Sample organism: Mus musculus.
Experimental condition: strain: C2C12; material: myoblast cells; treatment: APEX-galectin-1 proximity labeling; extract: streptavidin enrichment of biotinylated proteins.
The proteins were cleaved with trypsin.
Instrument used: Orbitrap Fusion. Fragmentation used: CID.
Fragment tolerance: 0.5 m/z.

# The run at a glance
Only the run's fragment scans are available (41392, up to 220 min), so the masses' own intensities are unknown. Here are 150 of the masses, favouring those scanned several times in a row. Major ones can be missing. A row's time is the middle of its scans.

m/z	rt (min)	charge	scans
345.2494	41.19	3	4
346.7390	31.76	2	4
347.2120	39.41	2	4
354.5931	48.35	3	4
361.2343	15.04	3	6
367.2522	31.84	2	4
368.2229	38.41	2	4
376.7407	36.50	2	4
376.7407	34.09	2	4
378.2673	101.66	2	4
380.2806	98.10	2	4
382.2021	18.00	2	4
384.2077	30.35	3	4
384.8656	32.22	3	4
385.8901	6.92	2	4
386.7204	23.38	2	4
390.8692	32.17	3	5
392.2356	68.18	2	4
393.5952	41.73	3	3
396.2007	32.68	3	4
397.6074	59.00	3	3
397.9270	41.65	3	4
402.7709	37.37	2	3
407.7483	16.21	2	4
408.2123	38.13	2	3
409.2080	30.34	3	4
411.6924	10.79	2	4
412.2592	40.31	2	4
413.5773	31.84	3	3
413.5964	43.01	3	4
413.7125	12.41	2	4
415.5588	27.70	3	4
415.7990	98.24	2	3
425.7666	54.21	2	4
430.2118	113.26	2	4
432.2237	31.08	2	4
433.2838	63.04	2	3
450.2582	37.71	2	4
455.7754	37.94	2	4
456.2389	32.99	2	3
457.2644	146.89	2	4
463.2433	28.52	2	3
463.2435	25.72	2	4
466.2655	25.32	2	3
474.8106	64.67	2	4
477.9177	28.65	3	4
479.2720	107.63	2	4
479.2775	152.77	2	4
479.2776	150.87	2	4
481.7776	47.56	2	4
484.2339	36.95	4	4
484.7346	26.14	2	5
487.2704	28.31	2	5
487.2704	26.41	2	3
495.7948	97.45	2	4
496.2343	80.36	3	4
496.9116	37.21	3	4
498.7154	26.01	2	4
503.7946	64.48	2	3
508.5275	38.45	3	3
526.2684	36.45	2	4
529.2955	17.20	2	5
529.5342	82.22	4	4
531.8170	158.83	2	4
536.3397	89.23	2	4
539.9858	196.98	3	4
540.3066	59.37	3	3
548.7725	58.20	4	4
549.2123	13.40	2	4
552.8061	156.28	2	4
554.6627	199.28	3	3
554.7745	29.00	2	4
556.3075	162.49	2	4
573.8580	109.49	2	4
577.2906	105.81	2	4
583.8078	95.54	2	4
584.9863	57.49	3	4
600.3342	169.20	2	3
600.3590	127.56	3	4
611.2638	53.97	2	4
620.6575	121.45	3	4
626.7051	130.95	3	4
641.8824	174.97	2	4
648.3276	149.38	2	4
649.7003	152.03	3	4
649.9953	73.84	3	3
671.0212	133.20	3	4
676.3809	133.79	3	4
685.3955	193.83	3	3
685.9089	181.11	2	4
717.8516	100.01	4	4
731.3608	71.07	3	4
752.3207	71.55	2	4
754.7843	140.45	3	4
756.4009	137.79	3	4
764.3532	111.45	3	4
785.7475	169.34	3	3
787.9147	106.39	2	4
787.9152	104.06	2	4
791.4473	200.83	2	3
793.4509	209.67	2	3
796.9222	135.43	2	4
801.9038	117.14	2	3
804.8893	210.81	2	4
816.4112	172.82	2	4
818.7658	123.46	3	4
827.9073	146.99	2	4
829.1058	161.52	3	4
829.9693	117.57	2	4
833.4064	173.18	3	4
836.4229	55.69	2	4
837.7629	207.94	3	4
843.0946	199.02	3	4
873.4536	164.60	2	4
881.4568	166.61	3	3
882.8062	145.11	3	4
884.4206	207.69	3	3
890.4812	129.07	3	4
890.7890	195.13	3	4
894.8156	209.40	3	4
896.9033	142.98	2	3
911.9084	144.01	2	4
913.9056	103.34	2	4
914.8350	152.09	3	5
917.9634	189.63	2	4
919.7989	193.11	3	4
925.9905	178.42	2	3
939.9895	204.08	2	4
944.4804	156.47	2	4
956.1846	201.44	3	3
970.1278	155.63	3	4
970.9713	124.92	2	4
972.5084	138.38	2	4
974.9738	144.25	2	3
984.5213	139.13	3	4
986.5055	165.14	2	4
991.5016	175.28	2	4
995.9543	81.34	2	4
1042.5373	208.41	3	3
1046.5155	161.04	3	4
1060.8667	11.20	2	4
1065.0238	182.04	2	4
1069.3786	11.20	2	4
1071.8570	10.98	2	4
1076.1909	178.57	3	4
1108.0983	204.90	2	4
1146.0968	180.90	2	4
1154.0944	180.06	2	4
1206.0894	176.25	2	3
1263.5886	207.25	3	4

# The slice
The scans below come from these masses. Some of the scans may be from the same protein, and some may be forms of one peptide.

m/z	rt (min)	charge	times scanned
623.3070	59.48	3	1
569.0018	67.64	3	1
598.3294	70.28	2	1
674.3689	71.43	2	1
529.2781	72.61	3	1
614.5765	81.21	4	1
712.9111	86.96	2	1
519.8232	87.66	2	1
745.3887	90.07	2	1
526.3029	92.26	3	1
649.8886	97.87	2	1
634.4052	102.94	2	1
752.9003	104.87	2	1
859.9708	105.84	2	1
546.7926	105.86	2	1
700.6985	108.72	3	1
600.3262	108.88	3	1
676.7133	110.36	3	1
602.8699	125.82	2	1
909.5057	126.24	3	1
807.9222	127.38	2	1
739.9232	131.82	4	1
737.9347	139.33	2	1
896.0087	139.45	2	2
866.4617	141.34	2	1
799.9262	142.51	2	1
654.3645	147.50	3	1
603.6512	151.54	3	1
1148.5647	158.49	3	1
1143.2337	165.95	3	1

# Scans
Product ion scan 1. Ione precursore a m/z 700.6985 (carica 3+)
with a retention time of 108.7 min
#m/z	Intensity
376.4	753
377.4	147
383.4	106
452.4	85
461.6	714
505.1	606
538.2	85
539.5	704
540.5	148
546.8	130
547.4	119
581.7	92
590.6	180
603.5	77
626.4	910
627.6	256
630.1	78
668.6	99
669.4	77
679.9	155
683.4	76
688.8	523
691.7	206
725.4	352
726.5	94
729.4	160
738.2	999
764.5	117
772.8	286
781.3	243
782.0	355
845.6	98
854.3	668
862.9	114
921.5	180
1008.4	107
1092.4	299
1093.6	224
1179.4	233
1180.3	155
Ions assigned:
738.2,b14²⁺
626.4,y3
376.4,y1
461.6,y6²⁺
539.5,y2
854.3,b16-H2O²⁺
505.1,y7²⁺
688.8,b13²⁺
725.4,y4
1092.4,b10
781.3,b15²⁺
1179.4,b11
1093.6,b10 M+1
590.6,b11²⁺
921.5,y6
1180.3,b11 M+1
540.5,y2 M+1
377.4,y1 M+1
546.8,b10²⁺
764.5,b7
862.9,b16²⁺
1008.4,y7
726.5,y4 M+1
630.1,b12-H2O²⁺
Match: IQSSNSFDNVSPVVSYK(+229.16) [90%]

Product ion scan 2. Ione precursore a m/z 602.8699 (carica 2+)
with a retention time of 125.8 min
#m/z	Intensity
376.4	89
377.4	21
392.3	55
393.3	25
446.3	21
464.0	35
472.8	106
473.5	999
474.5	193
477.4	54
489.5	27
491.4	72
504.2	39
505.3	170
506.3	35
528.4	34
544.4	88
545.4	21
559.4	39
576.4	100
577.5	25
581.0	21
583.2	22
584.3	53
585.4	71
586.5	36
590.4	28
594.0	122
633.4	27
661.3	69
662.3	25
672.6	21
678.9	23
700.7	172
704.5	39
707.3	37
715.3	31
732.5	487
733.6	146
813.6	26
Ions assigned:
473.5,y2
732.5,b7
474.5,y2 M+1
700.7,y5
505.3,b4
733.6,b7 M+1
594.0,parent-H2O²⁺
576.4,a5
376.4,y1
544.4,y3
661.3,b6
392.3,b3
506.3,b4 M+1
813.6,y6
662.3,b6 M+1
377.4,y1 M+1
545.4,y3 M+1
Match: MFLLVGAPK(+229.16) [99%]

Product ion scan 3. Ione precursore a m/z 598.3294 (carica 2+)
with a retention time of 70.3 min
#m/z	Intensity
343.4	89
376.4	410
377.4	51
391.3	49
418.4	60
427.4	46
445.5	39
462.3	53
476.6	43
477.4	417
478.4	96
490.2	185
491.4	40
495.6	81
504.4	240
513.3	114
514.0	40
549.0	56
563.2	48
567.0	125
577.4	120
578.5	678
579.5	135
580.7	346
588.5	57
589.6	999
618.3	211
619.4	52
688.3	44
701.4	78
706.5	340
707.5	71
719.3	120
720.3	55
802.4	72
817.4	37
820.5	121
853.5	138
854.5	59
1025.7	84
Ions assigned:
589.6,parent-H2O²⁺
578.5,y3
477.4,y2
376.4,y1
706.5,y4
504.4,y7-H2O²⁺
618.3,b6
490.2,b5
853.5,y5
579.5,y3 M+1
820.5,b8
719.3,b7
513.3,y7²⁺
478.4,y2 M+1
343.4,b4
1025.7,y7
701.4,b7-H2O
802.4,b8-H2O
707.5,y4 M+1
854.5,y5 M+1
720.3,b7 M+1
462.3,a5
619.4,b6 M+1
377.4,y1 M+1
563.2,y8²⁺
427.4,y5²⁺
491.4,b5 M+1
Match: AVGDFQTTK(+229.16) [99%]

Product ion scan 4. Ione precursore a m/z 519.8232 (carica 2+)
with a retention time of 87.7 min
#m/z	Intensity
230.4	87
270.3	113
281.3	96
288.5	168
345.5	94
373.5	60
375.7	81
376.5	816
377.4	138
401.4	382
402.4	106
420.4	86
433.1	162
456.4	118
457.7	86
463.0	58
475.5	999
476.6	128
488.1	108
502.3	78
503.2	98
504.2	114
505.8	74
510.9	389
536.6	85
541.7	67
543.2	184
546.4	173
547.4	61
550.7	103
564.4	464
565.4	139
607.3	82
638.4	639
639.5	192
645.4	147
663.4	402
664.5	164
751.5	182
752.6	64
Ions assigned:
475.5,y2
376.5,y1 or y4²⁺
638.4,y3
564.4,b5
663.4,b6
510.9,parent-H2O²⁺
401.4,b4
639.5,y3 M+1
751.5,y4
546.4,b5-H2O
664.5,b6 M+1
433.1,y5²⁺
645.4,b6-H2O
565.4,b5 M+1
476.6,y2 M+1
270.3,b3-H2O
402.4,b4 M+1
752.6,y4 M+1
547.4,b5-H2O M+1
373.5,a4
Match: SSILYVK(+229.16) [99%]

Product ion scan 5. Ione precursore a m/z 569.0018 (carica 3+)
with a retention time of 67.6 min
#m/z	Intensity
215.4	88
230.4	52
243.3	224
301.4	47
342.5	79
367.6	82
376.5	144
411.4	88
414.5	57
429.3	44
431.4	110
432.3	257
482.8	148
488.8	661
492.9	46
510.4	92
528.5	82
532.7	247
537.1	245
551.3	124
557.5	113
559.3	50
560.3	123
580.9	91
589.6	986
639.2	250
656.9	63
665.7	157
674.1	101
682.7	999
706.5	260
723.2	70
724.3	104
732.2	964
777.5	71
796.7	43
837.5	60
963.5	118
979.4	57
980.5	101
Ions assigned:
682.7,y8²⁺
589.6,y6²⁺
732.2,y9²⁺
488.8,y4²⁺ or y9³⁺
639.2,y7²⁺
532.7,y5²⁺
243.3,b2
665.7,b10²⁺
376.5,y1
431.4,y3²⁺
367.6,y2²⁺
528.5,b5
429.3,b4
796.7,y10²⁺
Match: LEVSVNSDQK(+229.16)K(+229.16) [99%]

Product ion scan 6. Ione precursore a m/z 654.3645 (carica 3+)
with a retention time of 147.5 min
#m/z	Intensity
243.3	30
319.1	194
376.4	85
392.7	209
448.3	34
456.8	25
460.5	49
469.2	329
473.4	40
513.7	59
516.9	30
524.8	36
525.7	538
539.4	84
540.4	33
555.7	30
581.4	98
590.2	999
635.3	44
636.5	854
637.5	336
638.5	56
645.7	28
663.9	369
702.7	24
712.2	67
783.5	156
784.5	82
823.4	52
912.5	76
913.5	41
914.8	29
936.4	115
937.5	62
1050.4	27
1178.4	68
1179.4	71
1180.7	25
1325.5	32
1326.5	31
Ions assigned:
590.2,b9²⁺
636.5,y3
525.7,b8²⁺
637.5,y3 M+1
469.2,b7²⁺
392.7,y4²⁺
319.1,y3²⁺
783.5,y4
936.4,b7
376.4,y1
539.4,y2
784.5,y4 M+1
912.5,y5
1178.4,b9
712.2,b11²⁺
937.5,b7 M+1
823.4,b6
913.5,y5 M+1
540.4,y2 M+1
1325.5,b10
1326.5,b10 M+1
456.8,y5²⁺
Match: (+229.16)-SSASFNIIEFPYK(+229.16) [99%]

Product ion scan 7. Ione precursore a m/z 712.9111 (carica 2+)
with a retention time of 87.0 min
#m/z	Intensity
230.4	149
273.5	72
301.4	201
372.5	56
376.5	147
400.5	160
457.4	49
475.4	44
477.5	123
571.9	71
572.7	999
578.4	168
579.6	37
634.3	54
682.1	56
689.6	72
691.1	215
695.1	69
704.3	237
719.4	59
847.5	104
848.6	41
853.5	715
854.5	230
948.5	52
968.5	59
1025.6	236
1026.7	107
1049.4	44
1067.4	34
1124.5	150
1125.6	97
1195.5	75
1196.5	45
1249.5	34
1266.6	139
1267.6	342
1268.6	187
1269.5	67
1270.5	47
Against scan 3, this peptide measures about 229.16 Da heavier. Recurring here: scan 3's y1, y2, y3, y5 and y7. Shifted by that mass: that scan's b4 to 572.7, b5 to 719.4, b6 to 847.5, b7 to 948.5, b8 to 1049.4.
Ions assigned:
572.7,b4
853.5,y5
1025.6,y7
854.5,y5 M+1
301.4,b1
578.4,y3
400.5,b2
1124.5,y8
376.5,y1
477.5,y2
1026.7,y7 M+1
847.5,b6
1125.6,y8 M+1
273.5,a1
689.6,y4-NH3
968.5,y6
719.4,b5
372.5,a2
948.5,b7
457.4,b3
1049.4,b8
848.6,b6 M+1
579.6,y3 M+1
Match: (+229.16)-AVGDFQTTK(+229.16) [99%]

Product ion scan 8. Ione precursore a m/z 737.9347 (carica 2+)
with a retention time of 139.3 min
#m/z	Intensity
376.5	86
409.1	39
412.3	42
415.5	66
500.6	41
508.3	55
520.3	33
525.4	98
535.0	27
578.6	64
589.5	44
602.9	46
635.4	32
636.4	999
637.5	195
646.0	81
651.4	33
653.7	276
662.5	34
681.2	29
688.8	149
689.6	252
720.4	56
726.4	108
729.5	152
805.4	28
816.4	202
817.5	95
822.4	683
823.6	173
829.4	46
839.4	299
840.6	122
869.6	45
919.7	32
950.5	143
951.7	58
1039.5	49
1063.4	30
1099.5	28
Ions assigned:
636.4,y3
822.4,y4
839.4,b7
637.5,y3 M+1
823.6,y4 M+1
950.5,y5
840.6,b7 M+1
525.4,b5
376.5,y1
646.0,y8²⁺
951.7,y5 M+1
508.3,b5-NH3
589.5,y7²⁺
412.3,b4
635.4,b6-H2O
919.7,b8-NH3
805.4,y4-NH3
1099.5,b9
Match: AILNLQWPYK(+229.16) [99%]

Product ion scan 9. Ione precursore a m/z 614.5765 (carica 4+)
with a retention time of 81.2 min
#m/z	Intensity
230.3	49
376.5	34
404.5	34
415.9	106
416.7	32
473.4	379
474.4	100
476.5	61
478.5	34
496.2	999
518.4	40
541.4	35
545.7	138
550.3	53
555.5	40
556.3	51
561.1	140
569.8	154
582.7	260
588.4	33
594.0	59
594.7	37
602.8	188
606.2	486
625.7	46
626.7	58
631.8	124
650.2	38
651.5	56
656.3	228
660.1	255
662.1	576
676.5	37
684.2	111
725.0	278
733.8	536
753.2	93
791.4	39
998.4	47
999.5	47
Ions assigned:
662.1,b15³⁺
733.8,b13²⁺
473.4,y2
660.1,y7²⁺
602.8,y6²⁺
545.7,y5²⁺
631.8,y12³⁺
684.2,b12²⁺
415.9,y3²⁺
474.4,y2 M+1
753.2,y9²⁺
476.5,b8²⁺
626.7,b11²⁺
791.4,b7
676.5,b6
Match: QAHILLDC(+57.02)GEDNVC(+57.02)K(+229.16)PK(+229.16) [99%]

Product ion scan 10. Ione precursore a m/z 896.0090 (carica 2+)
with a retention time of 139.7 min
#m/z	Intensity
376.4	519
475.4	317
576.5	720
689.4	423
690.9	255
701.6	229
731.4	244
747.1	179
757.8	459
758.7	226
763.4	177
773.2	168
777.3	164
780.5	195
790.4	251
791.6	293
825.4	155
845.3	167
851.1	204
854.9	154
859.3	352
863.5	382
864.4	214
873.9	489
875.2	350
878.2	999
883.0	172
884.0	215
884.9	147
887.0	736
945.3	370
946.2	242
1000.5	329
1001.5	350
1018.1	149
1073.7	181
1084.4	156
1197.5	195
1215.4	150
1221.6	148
Ions assigned:
887.0,parent-H2O²⁺
576.5,y3
376.4,y1
757.8,y12²⁺
689.4,y4
1001.5,b9
1000.5,y7
475.4,y2
791.6,b7
790.4,y5
701.6,y11²⁺
763.4,a7
1215.4,b11
Match: IYIGDDNPLTLTVK(+229.16) [99%]

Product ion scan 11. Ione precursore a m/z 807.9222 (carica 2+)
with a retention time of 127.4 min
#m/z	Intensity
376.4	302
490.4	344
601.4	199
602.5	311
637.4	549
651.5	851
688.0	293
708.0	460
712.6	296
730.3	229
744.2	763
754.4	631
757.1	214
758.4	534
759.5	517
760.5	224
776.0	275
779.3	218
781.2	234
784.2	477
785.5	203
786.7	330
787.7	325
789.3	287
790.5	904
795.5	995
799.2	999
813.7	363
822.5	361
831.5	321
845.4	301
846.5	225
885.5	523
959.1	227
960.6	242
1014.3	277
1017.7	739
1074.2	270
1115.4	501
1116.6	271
Ions assigned:
799.2,parent-H2O²⁺
651.5,y8²⁺
637.4,y3
885.5,y5
1115.4,y7
708.0,y9²⁺
490.4,y2
831.5,b7
376.4,y1
712.6,b6-H2O
1014.3,y6
1116.6,y7 M+1
960.6,b8-H2O
730.3,b6
601.4,b5
Match: SLLWTETFM(+15.99)NK(+229.16) [99%]

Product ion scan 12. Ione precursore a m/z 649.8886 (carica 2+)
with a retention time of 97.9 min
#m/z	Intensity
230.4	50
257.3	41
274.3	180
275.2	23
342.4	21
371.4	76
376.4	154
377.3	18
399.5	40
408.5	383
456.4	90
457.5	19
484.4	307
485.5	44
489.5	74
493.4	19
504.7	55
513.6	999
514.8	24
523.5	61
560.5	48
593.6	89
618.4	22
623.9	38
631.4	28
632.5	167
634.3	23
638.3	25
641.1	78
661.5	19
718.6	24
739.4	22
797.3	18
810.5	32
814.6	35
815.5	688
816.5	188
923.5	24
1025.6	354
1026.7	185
Ions assigned:
513.6,y8²⁺
815.5,y6
408.5,y6²⁺
1025.6,y8
484.4,b4
816.5,y6 M+1
1026.7,y8 M+1
274.3,b2
376.4,y1
456.4,a4
593.6,y9²⁺
641.1,parent-H2O²⁺
371.4,b3
489.5,y2
560.5,y3
485.5,b4 M+1
810.5,b8
638.3,b6
923.5,b9
718.6,y5
739.4,b7
661.5,y4
377.3,y1 M+1
Match: IC(+57.02)PLPGTALK(+229.16) [99%]

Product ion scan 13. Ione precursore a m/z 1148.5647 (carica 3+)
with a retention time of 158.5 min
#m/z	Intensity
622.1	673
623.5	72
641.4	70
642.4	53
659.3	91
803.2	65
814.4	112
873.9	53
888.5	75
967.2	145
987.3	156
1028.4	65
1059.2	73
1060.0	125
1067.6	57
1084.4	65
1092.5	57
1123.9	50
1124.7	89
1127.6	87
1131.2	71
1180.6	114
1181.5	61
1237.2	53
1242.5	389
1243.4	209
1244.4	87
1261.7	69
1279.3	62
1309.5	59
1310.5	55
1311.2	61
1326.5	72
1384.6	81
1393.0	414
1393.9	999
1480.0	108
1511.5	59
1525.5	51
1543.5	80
Ions assigned:
622.1,y9²⁺
1393.0,y23²⁺
1242.5,y9
1243.4,y9 M+1
967.2,y15²⁺
1180.6,y19²⁺
814.4,y5
659.3,b7
1127.6,y8-H2O
1384.6,y23-NH3²⁺ or y23-H2O²⁺
1543.5,y26²⁺
1059.2,y17²⁺
1326.5,b13
1084.4,b11
1309.5,b13-NH3
1511.5,b15
1092.5,b21-H2O²⁺
1310.5,b13-NH3 M+1
873.9,y14²⁺
1237.2,y20²⁺
1123.9,y18²⁺
Match: STGLNSVPSQILEGQWAAQSM(+15.99)PPSFGYSMK(+229.16) [90%]

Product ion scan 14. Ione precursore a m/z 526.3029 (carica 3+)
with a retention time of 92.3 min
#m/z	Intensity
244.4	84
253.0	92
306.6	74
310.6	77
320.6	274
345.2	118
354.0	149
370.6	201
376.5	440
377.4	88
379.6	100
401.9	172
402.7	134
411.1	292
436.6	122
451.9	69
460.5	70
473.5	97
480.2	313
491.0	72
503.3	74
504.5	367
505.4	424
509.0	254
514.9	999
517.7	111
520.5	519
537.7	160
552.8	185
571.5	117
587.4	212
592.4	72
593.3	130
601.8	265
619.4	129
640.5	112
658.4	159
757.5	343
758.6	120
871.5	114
Ions assigned:
520.5,parent-H2O³⁺
376.5,y1
504.5,y2
757.5,b5
480.2,b7²⁺
411.1,y5²⁺
401.9,y5-H2O²⁺
537.7,b8²⁺
658.4,b4
354.0,y4²⁺
619.4,y3
436.6,b6²⁺
758.6,b5 M+1
571.5,b3
871.5,b6
640.5,b4-H2O
379.6,b5²⁺
253.0,y2²⁺
377.4,y1 M+1
310.6,y3²⁺
592.4,b9-H2O²⁺
460.5,y6²⁺
Match: (+229.16)-LEVSVNSDQK(+229.16) [99%]

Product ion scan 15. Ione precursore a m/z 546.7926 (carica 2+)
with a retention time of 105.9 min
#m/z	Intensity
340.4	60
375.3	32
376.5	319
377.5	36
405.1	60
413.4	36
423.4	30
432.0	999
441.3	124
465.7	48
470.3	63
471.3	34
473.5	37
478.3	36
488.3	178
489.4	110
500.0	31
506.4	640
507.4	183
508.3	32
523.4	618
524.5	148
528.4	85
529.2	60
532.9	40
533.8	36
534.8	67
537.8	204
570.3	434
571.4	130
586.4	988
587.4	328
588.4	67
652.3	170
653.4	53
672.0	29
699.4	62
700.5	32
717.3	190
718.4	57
Ions assigned:
432.0,y5²⁺
523.4,y2
570.3,b5
376.5,y1
537.8,parent-H2O²⁺
717.3,b6
652.3,y3
524.5,y2 M+1
571.4,b5 M+1
441.3,b4
699.4,b6-H2O
718.4,b6 M+1
653.4,y3 M+1
377.5,y1 M+1
700.5,b6-H2O M+1
Match: DDPLEFK(+229.16) [95%]

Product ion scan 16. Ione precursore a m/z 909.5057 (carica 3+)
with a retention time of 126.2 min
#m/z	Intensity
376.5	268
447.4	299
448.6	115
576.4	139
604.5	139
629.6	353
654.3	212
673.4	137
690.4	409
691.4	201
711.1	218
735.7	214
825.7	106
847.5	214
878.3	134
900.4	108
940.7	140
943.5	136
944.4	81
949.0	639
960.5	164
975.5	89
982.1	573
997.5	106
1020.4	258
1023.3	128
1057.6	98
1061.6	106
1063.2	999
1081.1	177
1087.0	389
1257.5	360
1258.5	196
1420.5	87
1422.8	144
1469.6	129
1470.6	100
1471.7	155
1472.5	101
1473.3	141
Ions assigned:
1257.5,y9
629.6,y9²⁺
376.5,y1
711.1,y10²⁺
847.5,y5
735.7,b14²⁺
654.3,b13²⁺
1258.5,y9 M+1
960.5,y6
940.7,b18²⁺
604.5,b12²⁺
943.5,y6-NH3
1469.6,b14
997.5,b19²⁺
1061.6,b20²⁺
1470.6,b14 M+1
1420.5,y10
944.4,y6-NH3 M+1
Match: ARPVVTVNAGLEVYPSILNQDNK(+229.16) [90%]

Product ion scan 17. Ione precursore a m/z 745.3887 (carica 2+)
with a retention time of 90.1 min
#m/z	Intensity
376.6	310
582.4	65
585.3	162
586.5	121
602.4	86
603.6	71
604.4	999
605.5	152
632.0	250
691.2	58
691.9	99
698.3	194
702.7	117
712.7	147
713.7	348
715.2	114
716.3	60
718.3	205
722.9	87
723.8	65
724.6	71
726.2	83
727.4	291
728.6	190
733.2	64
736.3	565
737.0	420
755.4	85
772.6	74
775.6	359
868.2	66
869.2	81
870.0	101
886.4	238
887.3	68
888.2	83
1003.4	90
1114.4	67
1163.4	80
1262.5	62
Ions assigned:
604.4,y3
736.3,parent-H2O²⁺
775.6,y5
376.6,y1
632.0,y9²⁺
886.4,b8
718.3,y4
698.3,b6-NH3
585.3,b5-NH3
605.5,y3 M+1
715.2,b6
1003.4,y7
602.4,b5
755.4,b7-NH3
1163.4,y8
887.3,b8 M+1
1114.4,b10
582.4,y8²⁺
1262.5,y9
716.3,b6 M+1
Match: QVVC(+57.02)DLGNPMK(+229.16) [99%]

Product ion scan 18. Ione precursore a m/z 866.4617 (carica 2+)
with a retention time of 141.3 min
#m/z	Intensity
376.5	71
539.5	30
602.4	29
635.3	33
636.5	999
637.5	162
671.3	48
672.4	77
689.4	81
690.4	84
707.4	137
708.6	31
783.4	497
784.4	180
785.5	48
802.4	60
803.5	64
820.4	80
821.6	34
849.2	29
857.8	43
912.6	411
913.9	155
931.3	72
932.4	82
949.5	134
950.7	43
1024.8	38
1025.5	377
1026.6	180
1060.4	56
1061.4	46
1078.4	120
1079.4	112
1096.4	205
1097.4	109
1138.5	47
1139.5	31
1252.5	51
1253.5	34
Relative to scan 6, the neutral mass is about 229.16 Da lighter. The peaks in common include that scan's y1, y2, y3, y4 and y5. Moved by the same mass: that scan's b7 to 707.4, b9 to 949.5, b10 to 1096.4.
Ions assigned:
636.5,y3
783.4,y4
912.6,y5
1025.5,y6
1096.4,b10
784.4,y4 M+1
1026.6,y6 M+1
637.5,y3 M+1
707.4,b7
949.5,b9
1078.4,b10-H2O
1097.4,b10 M+1
690.4,b7-NH3
932.4,b9-NH3
689.4,b7-H2O
820.4,b8
931.3,b9-H2O
376.5,y1
803.5,b8-NH3
802.4,b8-H2O
1252.5,y8
1138.5,y7
1253.5,y8 M+1
821.6,b8 M+1
708.6,b7 M+1
1139.5,y7 M+1
539.5,y2
Match: SSASFNIIEFPYK(+229.16) [99%]

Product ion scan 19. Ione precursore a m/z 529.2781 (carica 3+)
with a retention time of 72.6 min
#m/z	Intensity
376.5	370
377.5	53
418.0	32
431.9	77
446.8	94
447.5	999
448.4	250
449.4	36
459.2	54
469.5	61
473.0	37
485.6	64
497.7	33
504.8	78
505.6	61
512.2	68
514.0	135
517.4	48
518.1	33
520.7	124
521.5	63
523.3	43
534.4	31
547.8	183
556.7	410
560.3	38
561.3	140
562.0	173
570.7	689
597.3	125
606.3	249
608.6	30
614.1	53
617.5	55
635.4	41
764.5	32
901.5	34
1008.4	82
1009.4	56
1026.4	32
Ions assigned:
447.5,y2
570.7,b11²⁺
376.5,y1
448.4,y2 M+1
606.3,b12²⁺
561.3,b11-H2O²⁺
514.0,b10²⁺
485.6,b9²⁺
617.5,y4
377.5,y1 M+1
418.0,y6²⁺
Match: EGDVHTLGC(+57.02)GIAK(+229.16) [25%]

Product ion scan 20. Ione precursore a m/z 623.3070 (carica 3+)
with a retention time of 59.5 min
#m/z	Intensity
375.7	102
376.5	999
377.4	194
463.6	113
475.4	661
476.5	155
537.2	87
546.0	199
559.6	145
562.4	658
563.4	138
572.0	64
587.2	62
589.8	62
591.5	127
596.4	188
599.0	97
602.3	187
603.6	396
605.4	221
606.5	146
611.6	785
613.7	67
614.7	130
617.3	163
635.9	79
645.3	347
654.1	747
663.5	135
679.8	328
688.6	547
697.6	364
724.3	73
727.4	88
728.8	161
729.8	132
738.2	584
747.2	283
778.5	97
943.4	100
Ions assigned:
376.5,y1
654.1,b11²⁺
475.4,y2
562.4,y3
688.6,b12-H2O²⁺
603.6,b10²⁺
697.6,b12²⁺
747.2,b13²⁺
546.0,b9²⁺
377.4,y1 M+1
476.5,y2 M+1
563.4,y3 M+1
663.5,y4
943.4,b8
778.5,y5
727.4,b6
Match: FSVHQQSEM(+15.99)DTSVK(+229.16) [99%]

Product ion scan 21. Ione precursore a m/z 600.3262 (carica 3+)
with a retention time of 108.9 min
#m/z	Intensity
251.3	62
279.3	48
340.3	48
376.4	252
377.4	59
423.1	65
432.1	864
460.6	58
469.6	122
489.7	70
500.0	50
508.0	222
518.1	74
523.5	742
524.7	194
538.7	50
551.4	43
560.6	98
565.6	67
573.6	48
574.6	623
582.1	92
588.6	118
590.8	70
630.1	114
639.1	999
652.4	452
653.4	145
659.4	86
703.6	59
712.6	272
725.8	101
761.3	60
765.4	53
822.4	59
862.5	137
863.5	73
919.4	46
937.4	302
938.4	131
Against scan 15, this peptide measures about 706.39 Da heavier. Recurring here: scan 15's y1, y2, y3 and y5²⁺.
Ions assigned:
639.1,b9²⁺
432.1,y5²⁺
523.5,y2
574.6,b8²⁺
652.4,y3
937.4,b6
712.6,b10²⁺
376.4,y1
508.0,y9³⁺
653.4,y3 M+1
862.5,y5
938.4,b6 M+1
469.6,b6²⁺
630.1,b9-H2O²⁺
725.8,y8²⁺
518.1,b7²⁺
863.5,y5 M+1
489.7,y6²⁺
761.3,y9²⁺
822.4,b5
377.4,y1 M+1
765.4,y4
279.3,b2
919.4,b6-H2O
Match: DYAK(+229.16)DDPLEFK(+229.16) [99%]

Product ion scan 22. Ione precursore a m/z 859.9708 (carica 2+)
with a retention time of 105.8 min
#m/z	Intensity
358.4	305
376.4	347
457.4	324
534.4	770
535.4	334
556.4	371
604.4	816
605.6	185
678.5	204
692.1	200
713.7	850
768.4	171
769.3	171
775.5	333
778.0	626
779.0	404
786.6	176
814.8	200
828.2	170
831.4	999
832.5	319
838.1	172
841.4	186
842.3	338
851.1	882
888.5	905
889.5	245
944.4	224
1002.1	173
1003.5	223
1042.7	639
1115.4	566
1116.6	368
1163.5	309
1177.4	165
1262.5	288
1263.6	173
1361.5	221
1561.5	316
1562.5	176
Against scan 17, this peptide measures about 229.16 Da heavier. Recurring here: scan 17's y1, y3, y5, y7, y8 and y9. Moved by the same mass: scan 17's b5 to 831.4, b6 to 944.4, b8 to 1115.4.
Ions assigned:
831.4,b5
888.5,y6
851.1,parent-H2O²⁺
604.4,y3
1115.4,b8
556.4,b3
1116.6,b8 M+1
376.4,y1
775.5,y5
457.4,b2
832.5,b5 M+1
1163.5,y8
358.4,b1
1262.5,y9
889.5,y6 M+1
944.4,b6
1003.5,y7
1361.5,y10
605.6,y3 M+1
1263.6,y9 M+1
Match: (+229.16)-QVVC(+57.02)DLGNPMK(+229.16) [99%]

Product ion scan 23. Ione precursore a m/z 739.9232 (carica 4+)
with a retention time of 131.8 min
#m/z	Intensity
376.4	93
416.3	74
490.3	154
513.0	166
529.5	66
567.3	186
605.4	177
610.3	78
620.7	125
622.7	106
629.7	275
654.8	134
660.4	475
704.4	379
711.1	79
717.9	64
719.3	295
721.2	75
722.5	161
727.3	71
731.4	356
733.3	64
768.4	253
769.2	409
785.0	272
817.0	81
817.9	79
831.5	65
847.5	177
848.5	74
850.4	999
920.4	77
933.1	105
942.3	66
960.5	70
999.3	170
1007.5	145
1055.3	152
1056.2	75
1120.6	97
Ions assigned:
850.4,b14²⁺
719.3,b12²⁺
768.4,b13²⁺
605.4,y3
847.5,y5
490.3,y2
1055.3,b18²⁺
654.8,b11²⁺
933.1,b16-H2O²⁺
1120.6,b9-NH3
376.4,y1
711.1,y10²⁺
848.5,y5 M+1
960.5,y6
942.3,b16²⁺
733.3,y4
Match: (+229.16)-ARPVVTVNAGLEVYPSILNQDNK(+229.16) with an M+1 precursor [95%]

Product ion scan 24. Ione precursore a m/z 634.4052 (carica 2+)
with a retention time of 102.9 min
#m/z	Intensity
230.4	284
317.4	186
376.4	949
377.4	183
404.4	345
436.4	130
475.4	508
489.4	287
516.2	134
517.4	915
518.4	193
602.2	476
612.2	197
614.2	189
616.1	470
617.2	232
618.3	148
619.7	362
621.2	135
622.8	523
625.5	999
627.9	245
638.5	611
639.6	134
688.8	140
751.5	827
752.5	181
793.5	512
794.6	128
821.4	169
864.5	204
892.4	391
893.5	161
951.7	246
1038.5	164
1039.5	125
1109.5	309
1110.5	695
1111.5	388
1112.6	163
Compared with scan 4, the neutral mass is about 229.16 Da heavier. Recurring here: scan 4's y2, y3 and y4. Shifted by that mass: scan 4's b5 to 793.5.
Ions assigned:
625.5,parent-H2O²⁺
376.4,y1 or a2
517.4,b3
751.5,y4
638.5,y3
793.5,b5
475.4,y2
404.4,b2
489.4,a3
951.7,y6
864.5,y5 or a6
518.4,b3 M+1
317.4,b1
752.5,y4 M+1
639.6,y3 M+1
794.6,b5 M+1
Match: (+229.16)-SSILYVK(+229.16) [99%]

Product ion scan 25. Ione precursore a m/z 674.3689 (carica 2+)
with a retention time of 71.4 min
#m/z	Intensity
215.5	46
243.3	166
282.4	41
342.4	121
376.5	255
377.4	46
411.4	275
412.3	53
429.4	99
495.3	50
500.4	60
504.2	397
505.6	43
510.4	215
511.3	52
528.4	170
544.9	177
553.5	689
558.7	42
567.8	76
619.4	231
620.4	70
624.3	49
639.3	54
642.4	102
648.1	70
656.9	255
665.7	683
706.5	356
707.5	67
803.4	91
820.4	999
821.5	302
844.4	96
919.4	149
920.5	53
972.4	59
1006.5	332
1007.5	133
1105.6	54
Relative to scan 14, the neutral mass is about 229.16 Da lighter. Shared peaks include scan 14's y1 and y3. Moved by the same mass: scan 14's b3 to 342.4, b4 to 429.4, b5 to 528.4, b6 to 642.4.
Ions assigned:
820.4,y5
553.5,y8²⁺
665.7,parent-H2O²⁺
504.2,y2 or y7²⁺
706.5,y4
1006.5,y7
821.5,y5 M+1
411.4,b4-H2O
376.5,y1
619.4,y3
510.4,b5-H2O
528.4,b5
243.3,b2
919.4,y6
1007.5,y7 M+1
342.4,b3
642.4,b6
429.4,b4
844.4,b8
803.4,y5-NH3
620.4,y3 M+1
707.5,y4 M+1
500.4,a5
972.4,b9
1105.6,y8
412.3,b4-H2O M+1
920.5,y6 M+1
511.3,b5-H2O M+1
624.3,b6-H2O
377.4,y1 M+1
Match: LEVSVNSDQK(+229.16) [99%]

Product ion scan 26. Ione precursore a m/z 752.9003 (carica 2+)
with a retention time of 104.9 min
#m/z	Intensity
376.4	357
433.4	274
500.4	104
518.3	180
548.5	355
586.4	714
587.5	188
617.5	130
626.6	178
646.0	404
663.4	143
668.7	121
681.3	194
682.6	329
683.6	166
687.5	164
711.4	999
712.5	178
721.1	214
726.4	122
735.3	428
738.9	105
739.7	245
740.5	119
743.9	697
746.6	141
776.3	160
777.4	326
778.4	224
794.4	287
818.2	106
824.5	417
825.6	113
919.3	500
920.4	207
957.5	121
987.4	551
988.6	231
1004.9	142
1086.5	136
Ions assigned:
711.4,y4
743.9,parent-H2O²⁺
987.4,y6
824.5,y5
646.0,y9²⁺
376.4,y1
548.5,y3
794.4,b7
433.4,y2
988.6,y6 M+1
681.3,b6
518.3,b5
712.5,y4 M+1
776.3,b7-H2O
663.4,b6-H2O
617.5,y8²⁺
957.5,b8
825.6,y5 M+1
Match: TLGM(+15.99)VYIYDGK(+229.16) [99%]

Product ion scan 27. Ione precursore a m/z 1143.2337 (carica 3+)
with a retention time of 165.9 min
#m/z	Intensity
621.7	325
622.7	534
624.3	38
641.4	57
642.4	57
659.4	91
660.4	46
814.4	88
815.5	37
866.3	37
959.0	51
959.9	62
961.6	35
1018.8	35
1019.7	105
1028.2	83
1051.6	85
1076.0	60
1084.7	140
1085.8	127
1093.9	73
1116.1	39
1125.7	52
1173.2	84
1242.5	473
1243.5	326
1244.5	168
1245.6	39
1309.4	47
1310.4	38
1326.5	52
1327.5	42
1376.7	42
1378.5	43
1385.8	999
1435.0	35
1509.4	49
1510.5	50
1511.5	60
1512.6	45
Compared with scan 13, this peptide measures about 15.99 Da lighter. Shared peaks include that scan's b7, b13, b15, y5, y9 and y9²⁺. Moved by the same mass, divided by the ion's charge: scan 13's y15²⁺ to 959.0, y17²⁺ to 1051.6, y18²⁺ to 1116.1.
Ions assigned:
1242.5,y9
1243.5,y9 M+1
621.7,y9²⁺
1084.7,b11 or b21-H2O²⁺
659.4,b7
814.4,y5
1051.6,y17²⁺
1028.2,b20²⁺
1511.5,b15
1326.5,b13
959.0,y15²⁺
660.4,b7 M+1
1512.6,b15 M+1
1327.5,b13 M+1
1116.1,y18²⁺
815.5,y5 M+1
961.6,y6
Match: STGLNSVPSQILEGQWAAQSMPPSFGYSMK(+229.16) [90%]

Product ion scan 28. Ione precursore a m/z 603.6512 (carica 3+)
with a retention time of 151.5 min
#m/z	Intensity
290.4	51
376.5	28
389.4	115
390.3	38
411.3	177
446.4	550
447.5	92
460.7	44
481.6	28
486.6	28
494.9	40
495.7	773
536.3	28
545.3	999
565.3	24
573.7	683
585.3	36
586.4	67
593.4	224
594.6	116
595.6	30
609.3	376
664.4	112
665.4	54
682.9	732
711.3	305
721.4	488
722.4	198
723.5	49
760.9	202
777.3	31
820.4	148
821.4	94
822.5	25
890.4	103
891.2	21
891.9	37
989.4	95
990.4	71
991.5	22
Ions assigned:
545.3,b8²⁺
495.7,b7²⁺
573.7,b9²⁺
446.4,y4
721.4,y7
609.3,b10²⁺
711.3,b12²⁺
593.4,y5
760.9,b13²⁺
722.4,y7 M+1
820.4,y8
389.4,y3
664.4,y6
890.4,b6
989.4,b7
821.4,y8 M+1
447.5,y4 M+1
990.4,b7 M+1
665.4,y6 M+1
290.4,y2
390.3,y3 M+1
777.3,b5
565.3,b3
Match: (+229.16)-N(+0.98)GYPDLVVGAFGVDR [95%]

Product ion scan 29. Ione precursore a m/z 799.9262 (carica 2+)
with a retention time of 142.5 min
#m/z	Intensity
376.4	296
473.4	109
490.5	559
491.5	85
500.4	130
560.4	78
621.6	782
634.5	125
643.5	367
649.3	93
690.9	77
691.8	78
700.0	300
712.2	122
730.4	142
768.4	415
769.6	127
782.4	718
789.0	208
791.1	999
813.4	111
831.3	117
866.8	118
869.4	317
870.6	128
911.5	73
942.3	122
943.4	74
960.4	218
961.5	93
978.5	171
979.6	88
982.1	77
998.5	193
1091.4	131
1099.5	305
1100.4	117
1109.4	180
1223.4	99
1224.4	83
Against scan 11, this peptide measures about 15.99 Da lighter. Recurring here: that scan's b6, b7, y1 and y2. Moved by the same mass, divided by the ion's charge: scan 11's y3 to 621.6, y5 to 869.4, y6 to 998.5, y7 to 1099.5, y8²⁺ to 643.5.
Ions assigned:
791.1,parent-H2O²⁺
621.6,y3
490.5,y2
768.4,y4
643.5,y8²⁺
869.4,y5
1099.5,y7
700.0,y9²⁺
376.4,y1
960.4,b8-H2O
998.5,y6
1109.4,b9
978.5,b8
730.4,b6
1091.4,b9-H2O
500.4,b4
870.6,y5 M+1
634.5,y8-H2O²⁺
1100.4,y7 M+1
831.3,b7
813.4,b7-H2O
473.4,y2-NH3
1223.4,b10
961.5,b8-H2O M+1
979.6,b8 M+1
491.5,y2 M+1
1224.4,b10 M+1
690.9,y9-H2O²⁺
Match: SLLWTETFMNK(+229.16) [99%]

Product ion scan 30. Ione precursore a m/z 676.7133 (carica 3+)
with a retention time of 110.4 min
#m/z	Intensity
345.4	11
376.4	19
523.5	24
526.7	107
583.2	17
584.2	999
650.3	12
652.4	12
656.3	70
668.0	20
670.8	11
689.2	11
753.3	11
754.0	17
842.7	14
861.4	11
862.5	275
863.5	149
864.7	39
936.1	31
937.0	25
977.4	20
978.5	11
Against scan 21, the neutral mass is about 229.16 Da heavier. The peaks in common include scan 21's y2 and y5. Shifted by that mass, divided by the ion's charge: scan 21's b6²⁺ to 584.2.
Ions assigned:
584.2,b6²⁺
862.5,y5
863.5,y5 M+1
526.7,b5²⁺
523.5,y2
977.4,y6
978.5,y6 M+1
Match: (+229.16)-DYAK(+229.16)DDPLEFK(+229.16) [99%]

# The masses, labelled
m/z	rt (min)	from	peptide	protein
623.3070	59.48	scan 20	FSVHQQSEM(+15.99)DTSVK(+229.16)	Itgav
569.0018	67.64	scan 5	LEVSVNSDQK(+229.16)K(+229.16)	Itgav
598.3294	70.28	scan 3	AVGDFQTTK(+229.16)	Itgav
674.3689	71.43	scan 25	LEVSVNSDQK(+229.16)	Itgav
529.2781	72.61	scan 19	EGDVHTLGC(+57.02)GIAK(+229.16) (only a guess)	Itgav, if the peptide is right
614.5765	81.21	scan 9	QAHILLDC(+57.02)GEDNVC(+57.02)K(+229.16)PK(+229.16)	Itgav
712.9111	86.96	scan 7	(+229.16)-AVGDFQTTK(+229.16)	Itgav
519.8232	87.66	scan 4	SSILYVK(+229.16)	a variant or close relative of Itgav
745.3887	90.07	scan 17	QVVC(+57.02)DLGNPMK(+229.16)	Itgav
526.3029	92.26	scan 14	(+229.16)-LEVSVNSDQK(+229.16)	Itgav
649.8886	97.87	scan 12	IC(+57.02)PLPGTALK(+229.16)	Itgav
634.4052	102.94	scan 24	(+229.16)-SSILYVK(+229.16)	a variant or close relative of Itgav
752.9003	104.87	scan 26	TLGM(+15.99)VYIYDGK(+229.16)	Itgav
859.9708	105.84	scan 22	(+229.16)-QVVC(+57.02)DLGNPMK(+229.16)	Itgav
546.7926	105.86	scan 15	DDPLEFK(+229.16)	Itgav
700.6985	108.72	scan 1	IQSSNSFDNVSPVVSYK(+229.16)	Itgav
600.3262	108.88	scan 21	DYAK(+229.16)DDPLEFK(+229.16)	Itgav
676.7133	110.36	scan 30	(+229.16)-DYAK(+229.16)DDPLEFK(+229.16)	Itgav
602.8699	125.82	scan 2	MFLLVGAPK(+229.16)	Itgav
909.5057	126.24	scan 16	ARPVVTVNAGLEVYPSILNQDNK(+229.16)	Itgav
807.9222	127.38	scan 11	SLLWTETFM(+15.99)NK(+229.16)	Itgav
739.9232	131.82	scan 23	(+229.16)-ARPVVTVNAGLEVYPSILNQDNK(+229.16) with an M+1 precursor	Itgav
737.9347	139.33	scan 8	AILNLQWPYK(+229.16)	Itgav
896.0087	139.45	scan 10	IYIGDDNPLTLTVK(+229.16)	Itgav
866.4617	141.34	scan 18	SSASFNIIEFPYK(+229.16)	Itgav
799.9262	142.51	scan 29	SLLWTETFMNK(+229.16)	Itgav
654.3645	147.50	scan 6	(+229.16)-SSASFNIIEFPYK(+229.16)	Itgav
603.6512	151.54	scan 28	(+229.16)-N(+0.98)GYPDLVVGAFGVDR	Itgav
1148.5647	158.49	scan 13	STGLNSVPSQILEGQWAAQSM(+15.99)PPSFGYSMK(+229.16)	Itgav
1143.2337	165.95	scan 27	STGLNSVPSQILEGQWAAQSMPPSFGYSMK(+229.16)	Itgav

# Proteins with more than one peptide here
- Scans 1, 2, 3, 4, 5, 6, 7, 8, 9, 10, 11, 12, 13, 14, 15, 16, 17, 18, 20, 21, 22, 23, 24, 25, 26, 27, 28, 29 and 30: 20 peptides of Integrin alpha-V (Itgav, P43406) or of its close relatives. Scan 19 may belong here too.